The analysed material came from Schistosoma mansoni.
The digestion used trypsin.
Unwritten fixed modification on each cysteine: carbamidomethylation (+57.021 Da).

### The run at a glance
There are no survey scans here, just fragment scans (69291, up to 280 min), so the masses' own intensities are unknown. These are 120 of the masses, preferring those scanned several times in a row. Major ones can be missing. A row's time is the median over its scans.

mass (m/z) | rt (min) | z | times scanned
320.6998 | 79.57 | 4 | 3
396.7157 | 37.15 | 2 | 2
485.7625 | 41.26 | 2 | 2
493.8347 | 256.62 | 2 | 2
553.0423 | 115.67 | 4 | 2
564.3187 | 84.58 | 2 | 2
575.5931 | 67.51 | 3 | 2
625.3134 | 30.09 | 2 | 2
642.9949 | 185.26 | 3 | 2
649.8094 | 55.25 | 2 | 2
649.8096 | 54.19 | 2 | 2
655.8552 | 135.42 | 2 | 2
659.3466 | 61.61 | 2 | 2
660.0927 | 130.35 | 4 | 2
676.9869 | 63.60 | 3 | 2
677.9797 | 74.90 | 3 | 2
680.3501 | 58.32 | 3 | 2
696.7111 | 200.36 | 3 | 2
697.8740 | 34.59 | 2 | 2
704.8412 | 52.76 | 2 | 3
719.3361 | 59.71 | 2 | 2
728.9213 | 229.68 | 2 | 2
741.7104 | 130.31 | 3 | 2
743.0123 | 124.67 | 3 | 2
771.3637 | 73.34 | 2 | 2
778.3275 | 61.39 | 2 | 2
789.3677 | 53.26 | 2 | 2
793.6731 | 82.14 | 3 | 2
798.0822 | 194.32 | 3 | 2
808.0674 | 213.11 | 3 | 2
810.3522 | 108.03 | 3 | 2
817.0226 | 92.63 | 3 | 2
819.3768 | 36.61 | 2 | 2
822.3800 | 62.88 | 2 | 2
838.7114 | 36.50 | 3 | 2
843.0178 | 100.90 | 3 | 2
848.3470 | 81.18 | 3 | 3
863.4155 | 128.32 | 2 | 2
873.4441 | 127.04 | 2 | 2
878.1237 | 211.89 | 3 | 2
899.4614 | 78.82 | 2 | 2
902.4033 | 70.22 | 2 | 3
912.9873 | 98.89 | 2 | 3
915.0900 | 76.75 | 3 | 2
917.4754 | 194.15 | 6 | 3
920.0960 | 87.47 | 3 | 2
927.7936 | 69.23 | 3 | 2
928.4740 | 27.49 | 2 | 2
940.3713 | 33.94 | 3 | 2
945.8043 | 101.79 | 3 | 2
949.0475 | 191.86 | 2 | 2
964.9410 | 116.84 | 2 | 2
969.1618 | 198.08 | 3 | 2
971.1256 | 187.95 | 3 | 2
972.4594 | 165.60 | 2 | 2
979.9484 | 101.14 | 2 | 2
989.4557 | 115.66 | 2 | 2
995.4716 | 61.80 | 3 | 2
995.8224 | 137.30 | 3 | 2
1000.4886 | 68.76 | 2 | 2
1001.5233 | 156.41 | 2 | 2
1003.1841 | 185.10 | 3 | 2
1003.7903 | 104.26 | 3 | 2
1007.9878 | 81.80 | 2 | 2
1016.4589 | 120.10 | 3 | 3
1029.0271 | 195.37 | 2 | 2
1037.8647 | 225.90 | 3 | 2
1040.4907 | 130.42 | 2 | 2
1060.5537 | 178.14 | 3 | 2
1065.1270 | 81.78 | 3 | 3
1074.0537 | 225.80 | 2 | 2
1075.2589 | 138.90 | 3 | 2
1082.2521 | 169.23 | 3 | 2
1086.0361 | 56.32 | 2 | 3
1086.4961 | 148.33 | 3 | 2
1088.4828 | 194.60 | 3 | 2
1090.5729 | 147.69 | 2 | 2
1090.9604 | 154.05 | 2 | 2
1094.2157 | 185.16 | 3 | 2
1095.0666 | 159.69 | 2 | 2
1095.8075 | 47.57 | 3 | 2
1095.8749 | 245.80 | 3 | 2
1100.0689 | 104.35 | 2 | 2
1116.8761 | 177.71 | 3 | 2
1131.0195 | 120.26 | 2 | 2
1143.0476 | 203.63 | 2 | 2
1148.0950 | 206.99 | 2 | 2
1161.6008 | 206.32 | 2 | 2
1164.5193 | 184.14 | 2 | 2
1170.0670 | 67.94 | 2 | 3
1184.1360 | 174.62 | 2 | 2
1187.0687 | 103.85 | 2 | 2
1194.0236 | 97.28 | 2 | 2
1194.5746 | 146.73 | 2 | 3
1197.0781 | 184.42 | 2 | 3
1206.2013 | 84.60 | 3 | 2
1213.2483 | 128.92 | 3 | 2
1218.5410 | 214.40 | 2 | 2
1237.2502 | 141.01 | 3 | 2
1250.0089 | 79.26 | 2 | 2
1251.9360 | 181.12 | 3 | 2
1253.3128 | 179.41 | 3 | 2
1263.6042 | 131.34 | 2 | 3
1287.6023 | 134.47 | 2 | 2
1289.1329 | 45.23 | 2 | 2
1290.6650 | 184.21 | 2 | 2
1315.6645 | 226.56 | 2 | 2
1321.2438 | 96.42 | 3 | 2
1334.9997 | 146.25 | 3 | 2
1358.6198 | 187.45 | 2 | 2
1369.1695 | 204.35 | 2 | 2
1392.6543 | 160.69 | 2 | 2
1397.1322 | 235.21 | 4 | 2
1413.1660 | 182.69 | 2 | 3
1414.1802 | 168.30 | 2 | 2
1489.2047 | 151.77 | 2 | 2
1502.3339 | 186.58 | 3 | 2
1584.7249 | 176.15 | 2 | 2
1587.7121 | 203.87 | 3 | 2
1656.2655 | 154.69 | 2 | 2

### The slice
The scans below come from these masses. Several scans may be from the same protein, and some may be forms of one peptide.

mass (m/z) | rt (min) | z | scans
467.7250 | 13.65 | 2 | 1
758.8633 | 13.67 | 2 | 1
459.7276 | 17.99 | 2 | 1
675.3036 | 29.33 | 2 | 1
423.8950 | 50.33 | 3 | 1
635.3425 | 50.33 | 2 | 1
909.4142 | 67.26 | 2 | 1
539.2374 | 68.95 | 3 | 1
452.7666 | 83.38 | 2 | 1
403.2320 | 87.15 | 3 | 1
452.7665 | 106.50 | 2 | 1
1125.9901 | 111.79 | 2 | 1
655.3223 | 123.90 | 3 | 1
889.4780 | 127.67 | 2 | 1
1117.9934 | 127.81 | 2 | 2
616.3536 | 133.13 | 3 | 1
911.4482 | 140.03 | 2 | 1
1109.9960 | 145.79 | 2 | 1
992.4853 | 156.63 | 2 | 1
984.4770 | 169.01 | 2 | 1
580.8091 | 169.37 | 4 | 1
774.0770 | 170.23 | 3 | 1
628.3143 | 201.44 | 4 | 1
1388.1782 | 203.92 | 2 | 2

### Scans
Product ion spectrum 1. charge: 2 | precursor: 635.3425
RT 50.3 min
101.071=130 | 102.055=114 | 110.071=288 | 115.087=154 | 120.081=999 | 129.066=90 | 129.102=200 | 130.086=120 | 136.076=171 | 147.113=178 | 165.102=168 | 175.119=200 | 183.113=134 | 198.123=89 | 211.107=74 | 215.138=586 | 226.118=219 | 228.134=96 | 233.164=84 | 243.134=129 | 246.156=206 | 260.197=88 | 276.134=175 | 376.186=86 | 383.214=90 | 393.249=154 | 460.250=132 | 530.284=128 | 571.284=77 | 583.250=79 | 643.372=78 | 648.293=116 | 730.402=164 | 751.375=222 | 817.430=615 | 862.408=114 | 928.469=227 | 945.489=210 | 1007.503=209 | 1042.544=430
Call: LNPQSSLFHAR 90%
Protein: Putative heat shock protein 70 (Hsp70)-interacting protein (G4VJJ1)
Peaks accounted for:
101.071,immonium Q
110.071,immonium H
120.081,immonium F
175.119,y_1
198.123,int(PQ-CO)
211.107,b_2-NH3
226.118,int(PQ)
228.134,b_2
246.156,y_2
383.214,y_3
530.284,y_4
643.372,y_5
730.402,y_6
817.430,y_7
928.469,y_8-NH3
945.489,y_8
1007.503,b_9-NH3
1042.544,y_9

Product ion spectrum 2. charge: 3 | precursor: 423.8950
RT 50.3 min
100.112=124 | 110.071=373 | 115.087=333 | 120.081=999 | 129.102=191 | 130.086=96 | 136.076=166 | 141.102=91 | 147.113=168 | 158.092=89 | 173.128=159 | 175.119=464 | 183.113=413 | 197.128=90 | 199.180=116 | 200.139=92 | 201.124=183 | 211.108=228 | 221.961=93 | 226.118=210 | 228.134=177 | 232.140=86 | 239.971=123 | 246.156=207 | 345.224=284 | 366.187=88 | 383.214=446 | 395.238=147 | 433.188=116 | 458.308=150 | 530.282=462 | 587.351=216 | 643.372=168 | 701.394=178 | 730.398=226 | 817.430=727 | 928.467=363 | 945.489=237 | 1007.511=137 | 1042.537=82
Same neutral mass as scan 1, in a different charge state and at about the same time. The peaks in common include that scan's y_2, y_3, y_4, y_5, y_6, y_7, y_8 and y_9.
Call: LNPQSSLFHAR 99%
Protein: Putative heat shock protein 70 (Hsp70)-interacting protein (G4VJJ1)
Peaks accounted for:
110.071,immonium H
120.081,immonium F
158.092,y_1-NH3
173.128,int(SL-CO)
175.119,y_1
183.113,int(SL-H2O)
200.139,a_2
201.124,int(SL)
211.108,b_2-NH3
226.118,int(PQ)
228.134,b_2
246.156,y_2
366.187,y_3-NH3
383.214,y_3
530.282,y_4
643.372,y_5
730.398,y_6
817.430,y_7
928.467,y_8-NH3
945.489,y_8
1042.537,y_9

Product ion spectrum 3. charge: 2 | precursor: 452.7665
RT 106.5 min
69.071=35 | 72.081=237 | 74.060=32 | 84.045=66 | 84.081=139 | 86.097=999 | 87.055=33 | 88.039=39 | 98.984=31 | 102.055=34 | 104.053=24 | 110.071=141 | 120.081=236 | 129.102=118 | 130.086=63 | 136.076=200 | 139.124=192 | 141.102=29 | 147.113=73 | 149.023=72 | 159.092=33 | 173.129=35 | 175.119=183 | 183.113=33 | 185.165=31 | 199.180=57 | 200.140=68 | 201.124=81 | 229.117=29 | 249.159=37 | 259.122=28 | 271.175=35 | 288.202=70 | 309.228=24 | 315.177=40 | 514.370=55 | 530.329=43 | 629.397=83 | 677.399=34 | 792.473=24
Call: QFVELLR 90%
Protein: Putative heat shock protein 70 (Hsp70)-interacting protein (G4VJJ1)
Peaks accounted for:
72.081,immonium V
84.045,immonium E-H2O
86.097,immonium L/I
102.055,immonium E
120.081,immonium F
175.119,y_1
201.124,int(VE-CO)
229.117,int(VE)
271.175,y_2-NH3
288.202,y_2
530.329,y_4
629.397,y_5

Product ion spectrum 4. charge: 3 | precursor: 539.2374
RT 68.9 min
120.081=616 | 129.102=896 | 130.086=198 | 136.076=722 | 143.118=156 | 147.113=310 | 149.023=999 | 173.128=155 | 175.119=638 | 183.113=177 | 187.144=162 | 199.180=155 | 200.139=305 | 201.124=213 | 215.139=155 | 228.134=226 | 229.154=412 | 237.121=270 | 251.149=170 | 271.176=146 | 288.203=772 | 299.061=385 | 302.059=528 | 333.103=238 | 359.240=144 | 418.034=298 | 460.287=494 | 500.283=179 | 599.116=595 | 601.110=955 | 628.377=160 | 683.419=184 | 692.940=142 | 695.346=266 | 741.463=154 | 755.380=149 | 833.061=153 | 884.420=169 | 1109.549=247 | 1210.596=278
Call: no reliable match

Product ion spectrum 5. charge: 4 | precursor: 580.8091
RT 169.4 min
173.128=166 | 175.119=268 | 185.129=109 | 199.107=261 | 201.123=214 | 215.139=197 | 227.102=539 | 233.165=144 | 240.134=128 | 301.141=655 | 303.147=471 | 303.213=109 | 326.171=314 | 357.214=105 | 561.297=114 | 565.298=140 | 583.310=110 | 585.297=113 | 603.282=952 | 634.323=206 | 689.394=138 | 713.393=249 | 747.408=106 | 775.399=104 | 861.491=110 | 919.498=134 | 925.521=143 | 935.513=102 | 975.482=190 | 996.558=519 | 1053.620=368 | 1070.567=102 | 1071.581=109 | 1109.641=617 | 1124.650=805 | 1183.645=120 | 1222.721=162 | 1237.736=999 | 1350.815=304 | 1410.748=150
Call: EKPEVLNTPELSFFKDWLK 90%
Protein: Putative heat shock protein 70 (Hsp70)-interacting protein (G4VJJ1)
Peaks accounted for:
240.134,b_2-H2O
561.297,y_4
565.298,b_5-H2O
583.310,b_5
689.394,y_5
1070.567,y_8
1183.645,y_9

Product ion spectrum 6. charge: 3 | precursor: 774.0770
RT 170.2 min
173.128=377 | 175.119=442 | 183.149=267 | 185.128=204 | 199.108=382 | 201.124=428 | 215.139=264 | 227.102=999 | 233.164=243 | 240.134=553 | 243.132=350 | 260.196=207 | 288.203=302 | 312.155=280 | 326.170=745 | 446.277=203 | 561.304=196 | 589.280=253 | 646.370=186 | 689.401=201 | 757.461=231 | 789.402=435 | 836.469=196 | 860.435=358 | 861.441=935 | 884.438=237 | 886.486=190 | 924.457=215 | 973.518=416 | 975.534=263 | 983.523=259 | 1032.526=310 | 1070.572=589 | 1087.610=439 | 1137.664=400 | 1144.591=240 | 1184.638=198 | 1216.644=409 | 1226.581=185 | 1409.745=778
Same neutral mass as scan 5, in a different charge state. Recurring here: that scan's y_4, y_5 and y_8.
Call: EKPEVLNTPELSFFKDWLK 90%
Protein: Putative heat shock protein 70 (Hsp70)-interacting protein (G4VJJ1)
Peaks accounted for:
240.134,b_2-H2O
260.196,y_2
326.170,int(PEV)
446.277,y_3
561.304,y_4
689.401,y_5
836.469,y_6
1070.572,y_8
1409.745,y_11

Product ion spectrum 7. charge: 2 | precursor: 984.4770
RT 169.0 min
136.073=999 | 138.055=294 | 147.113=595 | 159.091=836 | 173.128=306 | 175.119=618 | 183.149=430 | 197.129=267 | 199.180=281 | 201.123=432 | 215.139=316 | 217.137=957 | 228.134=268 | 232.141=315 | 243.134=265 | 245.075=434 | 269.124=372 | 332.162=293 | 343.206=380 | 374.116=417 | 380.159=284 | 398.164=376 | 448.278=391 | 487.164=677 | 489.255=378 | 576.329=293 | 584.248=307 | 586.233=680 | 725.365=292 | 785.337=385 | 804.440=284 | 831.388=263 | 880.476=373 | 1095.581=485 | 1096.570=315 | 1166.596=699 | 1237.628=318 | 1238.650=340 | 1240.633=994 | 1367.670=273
Call: MIGNWEAAYQDLQTSLK 90%
Protein: Putative heat shock protein 70 (Hsp70)-interacting protein (G4VJJ1)
Peaks accounted for:
136.073,immonium Y
147.113,y_1
159.091,immonium W
217.137,a_2
448.278,y_4
576.329,y_5
785.337,b_7-NH3
804.440,y_7
1095.581,y_9
1166.596,y_10
1237.628,y_11

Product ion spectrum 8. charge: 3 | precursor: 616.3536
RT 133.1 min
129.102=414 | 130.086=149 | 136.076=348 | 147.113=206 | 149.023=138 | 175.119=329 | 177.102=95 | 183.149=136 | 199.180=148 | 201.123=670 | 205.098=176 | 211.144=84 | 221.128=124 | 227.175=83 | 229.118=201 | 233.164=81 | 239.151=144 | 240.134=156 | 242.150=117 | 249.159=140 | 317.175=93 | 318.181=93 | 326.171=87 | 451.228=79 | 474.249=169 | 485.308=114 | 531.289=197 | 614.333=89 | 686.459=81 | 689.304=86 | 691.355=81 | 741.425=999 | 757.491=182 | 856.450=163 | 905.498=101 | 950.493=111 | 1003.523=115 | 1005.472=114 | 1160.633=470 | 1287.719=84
Call: FGLLQKPLDSQNFLVK 90%
Protein: Hsp90 chaperone protein kinase-targeting subunit (G4LZY4)
Peaks accounted for:
129.102,y_1-H2O
130.086,y_1-NH3
147.113,y_1
177.102,a_2
205.098,b_2
318.181,b_3
950.493,y_8
1160.633,y_10

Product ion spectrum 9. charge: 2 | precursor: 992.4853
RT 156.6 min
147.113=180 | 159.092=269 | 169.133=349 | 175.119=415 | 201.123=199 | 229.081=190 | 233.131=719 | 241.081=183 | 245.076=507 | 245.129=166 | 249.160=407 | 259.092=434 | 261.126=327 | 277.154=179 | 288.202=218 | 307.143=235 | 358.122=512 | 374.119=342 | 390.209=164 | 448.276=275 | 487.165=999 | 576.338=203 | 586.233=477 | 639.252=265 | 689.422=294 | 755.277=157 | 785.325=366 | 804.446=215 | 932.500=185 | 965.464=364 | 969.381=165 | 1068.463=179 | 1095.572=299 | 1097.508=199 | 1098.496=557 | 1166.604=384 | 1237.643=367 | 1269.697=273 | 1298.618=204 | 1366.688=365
Relative to scan 7, the neutral mass is about 16.02 Da heavier. Shared peaks include scan 7's y_1, y_4, y_5, y_7, y_9, y_10 and y_11.
Call: M[Oxidation]IGNWEAAYQDLQTSLK 90%
Protein: Putative heat shock protein 70 (Hsp70)-interacting protein (G4VJJ1)
Peaks accounted for:
147.113,y_1
159.092,immonium W
233.131,a_2
261.126,b_2
448.276,y_4
576.338,y_5
689.422,y_6
804.446,y_7
932.500,y_8
1095.572,y_9
1166.604,y_10
1237.643,y_11
1366.688,y_12

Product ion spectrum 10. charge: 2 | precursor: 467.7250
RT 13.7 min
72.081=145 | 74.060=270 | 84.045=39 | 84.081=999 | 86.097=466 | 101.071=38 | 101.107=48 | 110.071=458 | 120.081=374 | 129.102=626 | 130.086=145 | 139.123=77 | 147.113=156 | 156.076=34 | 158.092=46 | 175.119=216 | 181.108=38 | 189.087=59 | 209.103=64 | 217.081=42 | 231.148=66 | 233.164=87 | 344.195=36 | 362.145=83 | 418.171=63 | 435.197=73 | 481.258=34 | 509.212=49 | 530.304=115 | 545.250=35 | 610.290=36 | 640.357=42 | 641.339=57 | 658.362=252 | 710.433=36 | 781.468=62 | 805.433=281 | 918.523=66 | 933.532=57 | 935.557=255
Call: IFEHNM[Oxidation]K 90%
Protein: Putative heat shock protein 70 (Hsp70)-interacting protein (G4VJJ1)
Peaks accounted for:
84.045,immonium E-H2O
84.081,immonium K-NH3
86.097,immonium L/I
101.107,immonium K
110.071,immonium H
120.081,immonium F
129.102,y_1-H2O
130.086,y_1-NH3
147.113,y_1
233.164,a_2
344.195,y_3-CH4SO
545.250,y_4
610.290,y_5-CH4SO

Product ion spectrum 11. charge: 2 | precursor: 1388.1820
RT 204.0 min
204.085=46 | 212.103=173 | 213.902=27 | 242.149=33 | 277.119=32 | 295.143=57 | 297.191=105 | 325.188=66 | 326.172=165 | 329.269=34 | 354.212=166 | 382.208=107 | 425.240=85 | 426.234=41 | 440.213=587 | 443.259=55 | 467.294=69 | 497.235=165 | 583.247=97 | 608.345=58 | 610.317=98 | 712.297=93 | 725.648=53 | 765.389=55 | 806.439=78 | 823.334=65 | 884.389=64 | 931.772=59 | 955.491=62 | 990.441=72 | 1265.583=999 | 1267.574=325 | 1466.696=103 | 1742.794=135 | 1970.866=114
Call: LGPGGLDPVEVFESLPTNLQECFEK 90%
Protein: Hsp90 chaperone protein kinase-targeting subunit (G4LZY4)
Peaks accounted for:
212.103,int(GPG)
297.191,a_4
325.188,b_4
326.172,int(LDP)
354.212,a_5
382.208,b_5
425.240,int(LDPV)
426.234,int(LPTN)
440.213,int(PGGLD)
583.247,y_4
610.317,b_7
712.297,y_5
806.439,b_9
823.334,y_6-NH3
1265.583,y_10

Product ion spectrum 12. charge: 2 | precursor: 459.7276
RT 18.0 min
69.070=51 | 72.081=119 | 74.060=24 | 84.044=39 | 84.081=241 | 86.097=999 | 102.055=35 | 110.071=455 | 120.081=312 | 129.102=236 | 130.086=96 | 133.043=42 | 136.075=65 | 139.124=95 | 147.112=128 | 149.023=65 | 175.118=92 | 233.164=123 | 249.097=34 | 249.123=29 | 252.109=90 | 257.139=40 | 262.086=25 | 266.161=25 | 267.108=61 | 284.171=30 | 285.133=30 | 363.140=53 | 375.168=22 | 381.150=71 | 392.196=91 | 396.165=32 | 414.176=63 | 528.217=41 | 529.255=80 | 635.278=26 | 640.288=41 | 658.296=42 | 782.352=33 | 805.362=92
Call: IFEHNMK 99%
Protein: Putative heat shock protein 70 (Hsp70)-interacting protein (G4VJJ1)
Peaks accounted for:
84.044,immonium E-H2O
84.081,immonium K-NH3
86.097,immonium L/I
102.055,immonium E
110.071,immonium H
120.081,immonium F
129.102,y_1-H2O
130.086,y_1-NH3
147.112,y_1
233.164,a_2
249.097,int(EH-H2O)
252.109,int(HN)
267.108,int(EH)
363.140,int(EHN-H2O)
375.168,y_3-NH3
381.150,int(EHN)
392.196,y_3
396.165,int(FEH-H2O)
414.176,int(FEH)
528.217,int(FEHN)
529.255,y_4
640.288,y_5-H2O
658.296,y_5
805.362,y_6

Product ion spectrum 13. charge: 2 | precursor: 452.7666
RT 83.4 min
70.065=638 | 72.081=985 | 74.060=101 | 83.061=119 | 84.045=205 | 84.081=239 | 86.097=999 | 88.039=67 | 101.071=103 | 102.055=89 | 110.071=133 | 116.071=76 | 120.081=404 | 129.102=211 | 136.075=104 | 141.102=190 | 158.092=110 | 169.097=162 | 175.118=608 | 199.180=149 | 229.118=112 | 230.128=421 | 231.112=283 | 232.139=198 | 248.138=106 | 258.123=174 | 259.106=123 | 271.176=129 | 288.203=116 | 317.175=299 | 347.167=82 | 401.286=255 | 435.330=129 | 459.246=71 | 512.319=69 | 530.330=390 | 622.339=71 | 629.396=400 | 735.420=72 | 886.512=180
Same precursor as scan 3, but 23 min earlier. The peaks in common include scan 3's y_1, y_2, y_4 and y_5.
Call: QFVELLR 99%
Protein: Putative heat shock protein 70 (Hsp70)-interacting protein (G4VJJ1)
Peaks accounted for:
72.081,immonium V
84.045,immonium E-H2O
86.097,immonium L/I
101.071,a_1
102.055,immonium E
120.081,immonium F
158.092,y_1-NH3
175.118,y_1
229.118,int(VE)
248.138,a_2
258.123,b_2-H2O
259.106,b_2-NH3
271.176,y_2-NH3
288.203,y_2
401.286,y_3
512.319,y_4-H2O
530.330,y_4
629.396,y_5

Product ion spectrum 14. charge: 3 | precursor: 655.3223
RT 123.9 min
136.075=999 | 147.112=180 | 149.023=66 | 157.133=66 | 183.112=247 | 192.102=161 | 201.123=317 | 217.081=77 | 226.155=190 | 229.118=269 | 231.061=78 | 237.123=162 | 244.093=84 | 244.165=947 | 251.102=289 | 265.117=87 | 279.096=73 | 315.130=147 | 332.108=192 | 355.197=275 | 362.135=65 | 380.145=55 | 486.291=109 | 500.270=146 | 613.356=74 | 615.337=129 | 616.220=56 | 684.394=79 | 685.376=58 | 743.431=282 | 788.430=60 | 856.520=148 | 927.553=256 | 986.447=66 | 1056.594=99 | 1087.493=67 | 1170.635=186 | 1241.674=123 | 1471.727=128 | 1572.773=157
Call: LDYTDDANEAIKEIEPK 99%
Protein: Putative heat shock protein 70 (Hsp70)-interacting protein (G4VJJ1)
Peaks accounted for:
136.075,immonium Y
147.112,y_1
201.123,a_2
217.081,int(TD)
226.155,y_2-H2O
229.118,b_2
231.061,int(DD)
237.123,int(YT-CO)
244.093,int(NE)
244.165,y_2
251.102,int(DY-CO)
265.117,int(YT)
279.096,int(DY)
315.130,int(ANE)
332.108,int(TDD)
355.197,y_3-H2O
362.135,int(DYT-H2O)
380.145,int(DYT)
486.291,y_4
500.270,int(KEIE)
615.337,y_5
743.431,y_6
856.520,y_7
927.553,y_8
1056.594,y_9
1170.635,y_10
1241.674,y_11
1471.727,y_13
1572.773,y_14

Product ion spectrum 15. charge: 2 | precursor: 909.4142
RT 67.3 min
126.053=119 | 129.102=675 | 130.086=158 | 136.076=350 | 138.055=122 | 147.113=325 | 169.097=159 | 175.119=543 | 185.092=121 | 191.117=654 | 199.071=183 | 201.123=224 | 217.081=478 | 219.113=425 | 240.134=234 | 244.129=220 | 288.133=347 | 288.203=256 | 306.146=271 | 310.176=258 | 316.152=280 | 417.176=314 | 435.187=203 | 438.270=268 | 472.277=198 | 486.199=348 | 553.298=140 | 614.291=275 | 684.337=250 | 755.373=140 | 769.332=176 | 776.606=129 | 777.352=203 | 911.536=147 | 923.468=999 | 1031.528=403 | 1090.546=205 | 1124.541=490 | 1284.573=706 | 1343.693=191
Call: AFSEVCSNPAAMDKYK 99%
Protein: Putative heat shock protein 70 (Hsp70)-interacting protein (G4VJJ1)
Peaks accounted for:
129.102,y_1-H2O
130.086,y_1-NH3
136.076,immonium Y
147.113,y_1
169.097,int(PA)
191.117,a_2
199.071,int(SE-H2O)
217.081,int(SE)
219.113,b_2
240.134,int(PAA)
244.129,int(DK)
288.133,b_3-H2O
306.146,b_3
310.176,y_2
316.152,int(SEV)
417.176,b_4-H2O
435.187,b_4
438.270,y_3
486.199,int(PAAMD)
553.298,y_4
684.337,y_5
755.373,y_6
923.468,y_8
1124.541,y_10
1284.573,y_11

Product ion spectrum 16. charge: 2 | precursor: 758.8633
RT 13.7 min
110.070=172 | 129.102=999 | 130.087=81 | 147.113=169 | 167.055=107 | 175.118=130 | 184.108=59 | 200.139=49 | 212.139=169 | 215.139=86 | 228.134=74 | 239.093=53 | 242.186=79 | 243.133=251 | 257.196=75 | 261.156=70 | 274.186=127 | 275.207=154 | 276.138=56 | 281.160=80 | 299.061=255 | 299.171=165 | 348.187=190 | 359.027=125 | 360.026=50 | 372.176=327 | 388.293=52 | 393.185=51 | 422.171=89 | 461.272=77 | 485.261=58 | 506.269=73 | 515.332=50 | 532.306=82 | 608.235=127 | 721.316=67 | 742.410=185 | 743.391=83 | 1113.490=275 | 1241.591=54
Call: M[Oxidation]KKPSHAIADCDK 99%
Protein: Putative heat shock protein 70 (Hsp70)-interacting protein (G4VJJ1)
Peaks accounted for:
110.070,immonium H
129.102,y_1-H2O
130.087,y_1-NH3
147.113,y_1
212.139,b_2-CH4SO
276.138,b_2
422.171,y_3
608.235,y_5
721.316,y_6
1113.490,y_10
1241.591,y_11

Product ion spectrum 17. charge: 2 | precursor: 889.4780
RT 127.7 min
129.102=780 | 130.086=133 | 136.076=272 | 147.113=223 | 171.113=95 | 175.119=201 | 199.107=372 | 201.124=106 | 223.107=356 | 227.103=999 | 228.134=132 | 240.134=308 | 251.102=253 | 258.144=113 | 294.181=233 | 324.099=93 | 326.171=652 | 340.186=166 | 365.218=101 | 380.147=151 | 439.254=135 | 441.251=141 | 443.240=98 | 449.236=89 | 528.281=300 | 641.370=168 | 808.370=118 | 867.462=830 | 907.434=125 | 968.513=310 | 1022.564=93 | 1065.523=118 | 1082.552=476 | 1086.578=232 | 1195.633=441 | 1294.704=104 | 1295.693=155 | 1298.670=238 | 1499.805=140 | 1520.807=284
Call: EKPEVLNTPELSFFK 90%
Protein: Putative heat shock protein 70 (Hsp70)-interacting protein (G4VJJ1)
Peaks accounted for:
129.102,y_1-H2O
130.086,y_1-NH3
147.113,y_1
171.113,int(TP-CO)
199.107,int(TP)
201.124,int(LS)
227.103,int(PE)
228.134,int(LN)
240.134,b_2-H2O
258.144,b_2
294.181,y_2
326.171,int(PEV)
340.186,int(PEL)
439.254,int(PEVL)
441.251,y_3
528.281,y_4
641.370,y_5
867.462,y_7
968.513,y_8
1065.523,y_9-NH3
1082.552,y_9
1195.633,y_10
1294.704,y_11
1520.807,y_13

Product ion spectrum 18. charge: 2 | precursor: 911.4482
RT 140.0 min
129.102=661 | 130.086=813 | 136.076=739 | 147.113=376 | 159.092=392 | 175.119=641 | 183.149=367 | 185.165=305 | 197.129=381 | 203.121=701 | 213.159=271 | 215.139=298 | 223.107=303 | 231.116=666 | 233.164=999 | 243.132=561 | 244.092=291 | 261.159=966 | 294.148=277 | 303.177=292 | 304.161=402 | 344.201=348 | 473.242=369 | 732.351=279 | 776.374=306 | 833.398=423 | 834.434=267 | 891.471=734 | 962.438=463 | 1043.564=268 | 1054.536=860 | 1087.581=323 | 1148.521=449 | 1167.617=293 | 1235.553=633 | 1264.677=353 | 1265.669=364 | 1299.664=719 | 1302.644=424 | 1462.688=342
Call: LFVGGLSWETNENDLK 90%
Protein: Heterogeneous nuclear ribonucleoprotein,putative (G4LYB8)
Peaks accounted for:
129.102,y_1-H2O
130.086,y_1-NH3
147.113,y_1
159.092,immonium W
233.164,a_2
261.159,b_2
732.351,y_6
833.398,y_7
962.438,y_8
1148.521,y_9
1235.553,y_10
1462.688,y_13

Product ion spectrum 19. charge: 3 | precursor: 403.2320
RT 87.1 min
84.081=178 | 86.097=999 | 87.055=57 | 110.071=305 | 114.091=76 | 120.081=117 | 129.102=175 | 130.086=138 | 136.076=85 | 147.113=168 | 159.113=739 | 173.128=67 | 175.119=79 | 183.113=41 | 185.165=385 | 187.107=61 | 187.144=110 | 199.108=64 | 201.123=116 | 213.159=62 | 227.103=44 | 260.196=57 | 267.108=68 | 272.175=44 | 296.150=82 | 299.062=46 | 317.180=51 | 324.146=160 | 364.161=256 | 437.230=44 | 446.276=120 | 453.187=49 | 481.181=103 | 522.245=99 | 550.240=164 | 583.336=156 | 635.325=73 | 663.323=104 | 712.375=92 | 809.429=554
Call: VLSVPEHWLK 99%
Protein: Heterogeneous nuclear ribonucleoprotein,putative (G4LYB8)
Peaks accounted for:
84.081,immonium K-NH3
86.097,immonium L/I
110.071,immonium H
129.102,y_1-H2O
130.086,y_1-NH3
147.113,y_1
159.113,int(SV-CO)
173.128,int(LS-CO)
183.113,int(LS-H2O)
185.165,a_2
187.107,int(SV)
199.108,int(PE-CO)
201.123,int(LS)
213.159,b_2
227.103,int(PE)
260.196,y_2
267.108,int(EH)
296.150,int(HW-CO)
324.146,int(HW)
364.161,int(PEH)
437.230,int(HWL)
446.276,y_3
453.187,int(EHW)
550.240,int(PEHW)
583.336,y_4
663.323,int(PEHWL)
712.375,y_5
809.429,y_6

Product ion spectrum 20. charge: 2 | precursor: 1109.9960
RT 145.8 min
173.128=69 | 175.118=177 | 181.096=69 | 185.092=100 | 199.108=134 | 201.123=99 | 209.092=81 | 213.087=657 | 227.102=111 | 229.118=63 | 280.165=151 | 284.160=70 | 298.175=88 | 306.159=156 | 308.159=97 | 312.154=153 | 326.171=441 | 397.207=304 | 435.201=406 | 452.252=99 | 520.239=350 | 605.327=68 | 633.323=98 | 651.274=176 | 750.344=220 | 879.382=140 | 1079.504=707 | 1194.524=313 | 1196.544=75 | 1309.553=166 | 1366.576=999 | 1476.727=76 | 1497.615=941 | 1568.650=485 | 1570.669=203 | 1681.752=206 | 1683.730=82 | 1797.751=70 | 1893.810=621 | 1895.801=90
Call: EPVPDLAMGDDSIEVTDEMR 99%
Protein: Putative heat shock protein 70 (Hsp70)-interacting protein (G4VJJ1)
Peaks accounted for:
173.128,int(SI-CO)
175.118,y_1
185.092,int(PD-CO)
199.108,a_2
201.123,int(SI)
209.092,b_2-H2O
213.087,int(PD)
227.102,b_2
229.118,int(DL)
298.175,a_3
306.159,y_2
308.159,b_3-H2O
312.154,int(VPD)
326.171,b_3
397.207,int(PDLA)
435.201,y_3
520.239,b_5-H2O
633.323,b_6-H2O
651.274,y_5
750.344,y_6
879.382,y_7
1079.504,y_9
1194.524,y_10
1309.553,y_11
1366.576,y_12
1497.615,y_13
1568.650,y_14
1681.752,y_15
1893.810,y_17
1895.801,b_18-H2O

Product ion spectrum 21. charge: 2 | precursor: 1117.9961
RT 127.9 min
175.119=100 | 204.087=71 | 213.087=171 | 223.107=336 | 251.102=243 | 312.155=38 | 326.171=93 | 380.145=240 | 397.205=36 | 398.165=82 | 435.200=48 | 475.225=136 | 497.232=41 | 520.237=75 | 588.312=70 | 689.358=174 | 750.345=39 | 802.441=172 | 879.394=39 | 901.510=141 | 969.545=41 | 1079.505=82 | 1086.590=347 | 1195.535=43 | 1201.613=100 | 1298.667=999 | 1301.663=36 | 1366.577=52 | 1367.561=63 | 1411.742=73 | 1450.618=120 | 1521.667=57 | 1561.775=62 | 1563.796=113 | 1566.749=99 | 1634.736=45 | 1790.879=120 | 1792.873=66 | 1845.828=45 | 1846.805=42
Compared with scan 20, the neutral mass is about 16.00 Da heavier. The peaks in common include that scan's b_3, y_1, y_3, y_6, y_7, y_9 and y_12.
Call: EPVPDLAM[Oxidation]GDDSIEVTDEMR 90%
Protein: Putative heat shock protein 70 (Hsp70)-interacting protein (G4VJJ1)
Peaks accounted for:
175.119,y_1
326.171,b_3
435.200,y_3
520.237,b_5-H2O
750.345,y_6
879.394,y_7
1079.505,y_9
1366.577,y_12

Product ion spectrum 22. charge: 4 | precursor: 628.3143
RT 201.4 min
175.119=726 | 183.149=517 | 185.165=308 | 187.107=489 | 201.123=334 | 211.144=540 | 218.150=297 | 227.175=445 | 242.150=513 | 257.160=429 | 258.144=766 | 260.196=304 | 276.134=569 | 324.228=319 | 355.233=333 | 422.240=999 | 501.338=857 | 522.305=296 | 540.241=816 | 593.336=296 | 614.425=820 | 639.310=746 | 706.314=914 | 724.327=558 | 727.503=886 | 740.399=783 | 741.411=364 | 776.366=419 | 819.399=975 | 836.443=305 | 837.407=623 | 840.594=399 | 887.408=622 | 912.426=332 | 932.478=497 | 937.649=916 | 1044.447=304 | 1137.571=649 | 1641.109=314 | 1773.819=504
Call: not identified

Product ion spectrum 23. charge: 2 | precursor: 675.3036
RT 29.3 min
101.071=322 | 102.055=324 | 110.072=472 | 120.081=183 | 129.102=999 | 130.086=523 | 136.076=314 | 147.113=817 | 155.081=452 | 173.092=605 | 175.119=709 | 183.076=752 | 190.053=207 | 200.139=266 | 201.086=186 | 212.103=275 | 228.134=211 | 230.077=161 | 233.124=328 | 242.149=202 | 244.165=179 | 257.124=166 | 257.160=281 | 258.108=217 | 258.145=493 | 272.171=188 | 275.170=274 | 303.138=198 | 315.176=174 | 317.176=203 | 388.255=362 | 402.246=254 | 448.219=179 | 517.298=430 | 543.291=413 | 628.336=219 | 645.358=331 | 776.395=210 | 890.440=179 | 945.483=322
Call: EAGSDNMQELQK 99%
Protein: Hsp90 chaperone protein kinase-targeting subunit (G4LZY4)
Peaks accounted for:
101.071,immonium Q
102.055,a_1
129.102,y_1-H2O
130.086,y_1-NH3
147.113,y_1
173.092,a_2
183.076,b_2-H2O
201.086,b_2
230.077,int(DN)
242.149,int(LQ)
257.160,y_2-H2O
258.108,b_3
258.145,y_2-NH3
275.170,y_2
388.255,y_3
517.298,y_4
628.336,y_5-NH3
645.358,y_5
776.395,y_6
890.440,y_7

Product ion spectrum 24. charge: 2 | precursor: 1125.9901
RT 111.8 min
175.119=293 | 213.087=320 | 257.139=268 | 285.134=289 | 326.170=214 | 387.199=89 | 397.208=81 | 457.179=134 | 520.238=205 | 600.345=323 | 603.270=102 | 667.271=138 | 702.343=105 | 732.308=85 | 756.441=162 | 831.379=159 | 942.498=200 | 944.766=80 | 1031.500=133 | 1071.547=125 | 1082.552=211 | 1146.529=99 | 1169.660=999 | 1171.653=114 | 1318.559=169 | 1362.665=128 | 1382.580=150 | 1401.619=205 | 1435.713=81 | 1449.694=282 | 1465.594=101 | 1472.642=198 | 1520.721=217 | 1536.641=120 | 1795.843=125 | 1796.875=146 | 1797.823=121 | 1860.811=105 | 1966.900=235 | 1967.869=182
Relative to scan 21, the neutral mass is about 15.99 Da heavier. The peaks in common include scan 21's b_3 and y_1. Moved by the same mass: scan 21's y_12 to 1382.580.
Call: EPVPDLAM[Oxidation]GDDSIEVTDEM[Oxidation]R 60%
Protein: Putative heat shock protein 70 (Hsp70)-interacting protein (G4VJJ1), if the peptide is right
Peaks accounted for:
175.119,y_1
326.170,b_3
387.199,y_3-CH4SO
520.238,b_5-H2O
603.270,y_5-CH4SO
667.271,y_5
702.343,y_6-CH4SO
831.379,y_7-CH4SO
1031.500,y_9-CH4SO
1146.529,y_10-CH4SO
1382.580,y_12
1520.721,b_15-CH4SO
1536.641,y_14-CH4SO

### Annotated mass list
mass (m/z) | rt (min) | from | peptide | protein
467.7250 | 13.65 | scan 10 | IFEHNM[Oxidation]K | Putative heat shock protein 70 (Hsp70)-interacting protein (G4VJJ1)
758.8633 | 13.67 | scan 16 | M[Oxidation]KKPSHAIADCDK | Putative heat shock protein 70 (Hsp70)-interacting protein (G4VJJ1)
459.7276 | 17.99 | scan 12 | IFEHNMK | Putative heat shock protein 70 (Hsp70)-interacting protein (G4VJJ1)
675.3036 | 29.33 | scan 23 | EAGSDNMQELQK | Hsp90 chaperone protein kinase-targeting subunit (G4LZY4)
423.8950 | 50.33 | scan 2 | LNPQSSLFHAR | Putative heat shock protein 70 (Hsp70)-interacting protein (G4VJJ1)
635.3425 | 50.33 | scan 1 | LNPQSSLFHAR | Putative heat shock protein 70 (Hsp70)-interacting protein (G4VJJ1)
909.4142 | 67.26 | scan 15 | AFSEVCSNPAAMDKYK | Putative heat shock protein 70 (Hsp70)-interacting protein (G4VJJ1)
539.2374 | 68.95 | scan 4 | unassigned | -
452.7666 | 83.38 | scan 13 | QFVELLR | Putative heat shock protein 70 (Hsp70)-interacting protein (G4VJJ1)
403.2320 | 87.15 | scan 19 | VLSVPEHWLK | Heterogeneous nuclear ribonucleoprotein,putative (G4LYB8)
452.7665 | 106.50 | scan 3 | QFVELLR | Putative heat shock protein 70 (Hsp70)-interacting protein (G4VJJ1)
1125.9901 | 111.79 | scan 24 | EPVPDLAM[Oxidation]GDDSIEVTDEM[Oxidation]R (uncertain) | Putative heat shock protein 70 (Hsp70)-interacting protein (G4VJJ1), if the peptide is right
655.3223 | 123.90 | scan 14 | LDYTDDANEAIKEIEPK | Putative heat shock protein 70 (Hsp70)-interacting protein (G4VJJ1)
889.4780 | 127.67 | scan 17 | EKPEVLNTPELSFFK | Putative heat shock protein 70 (Hsp70)-interacting protein (G4VJJ1)
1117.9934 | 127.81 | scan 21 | EPVPDLAM[Oxidation]GDDSIEVTDEMR | Putative heat shock protein 70 (Hsp70)-interacting protein (G4VJJ1)
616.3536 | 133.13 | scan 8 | FGLLQKPLDSQNFLVK | Hsp90 chaperone protein kinase-targeting subunit (G4LZY4)
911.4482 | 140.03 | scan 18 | LFVGGLSWETNENDLK | Heterogeneous nuclear ribonucleoprotein,putative (G4LYB8)
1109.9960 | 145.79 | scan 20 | EPVPDLAMGDDSIEVTDEMR | Putative heat shock protein 70 (Hsp70)-interacting protein (G4VJJ1)
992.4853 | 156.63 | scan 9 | M[Oxidation]IGNWEAAYQDLQTSLK | Putative heat shock protein 70 (Hsp70)-interacting protein (G4VJJ1)
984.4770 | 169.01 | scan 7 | MIGNWEAAYQDLQTSLK | Putative heat shock protein 70 (Hsp70)-interacting protein (G4VJJ1)
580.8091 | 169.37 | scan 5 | EKPEVLNTPELSFFKDWLK | Putative heat shock protein 70 (Hsp70)-interacting protein (G4VJJ1)
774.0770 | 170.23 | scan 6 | EKPEVLNTPELSFFKDWLK | Putative heat shock protein 70 (Hsp70)-interacting protein (G4VJJ1)
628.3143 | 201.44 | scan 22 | unassigned | -
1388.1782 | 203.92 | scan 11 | LGPGGLDPVEVFESLPTNLQECFEK | Hsp90 chaperone protein kinase-targeting subunit (G4LZY4)

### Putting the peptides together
- Scans 1, 2, 3, 5, 6, 7, 9, 10, 12, 13, 14, 15, 16, 17, 20 and 21: 10 peptides of Putative heat shock protein 70 (Hsp70)-interacting protein (G4VJJ1). These scans cover residues 11-36, 79-98, 130-140, 148-160, 181-214, 218-224 and 296-311 of its 356 residues. Scan 24 may belong here too.
- Scans 8, 11 and 23: 3 peptides of Hsp90 chaperone protein kinase-targeting subunit (G4LZY4). These scans cover residues 75-86, 168-183 and 293-317 of its 389 residues.
- Scans 18 and 19: 2 peptides of Heterogeneous nuclear ribonucleoprotein,putative (G4LYB8). These scans cover residues 53-68 and 108-117 of its 380 residues.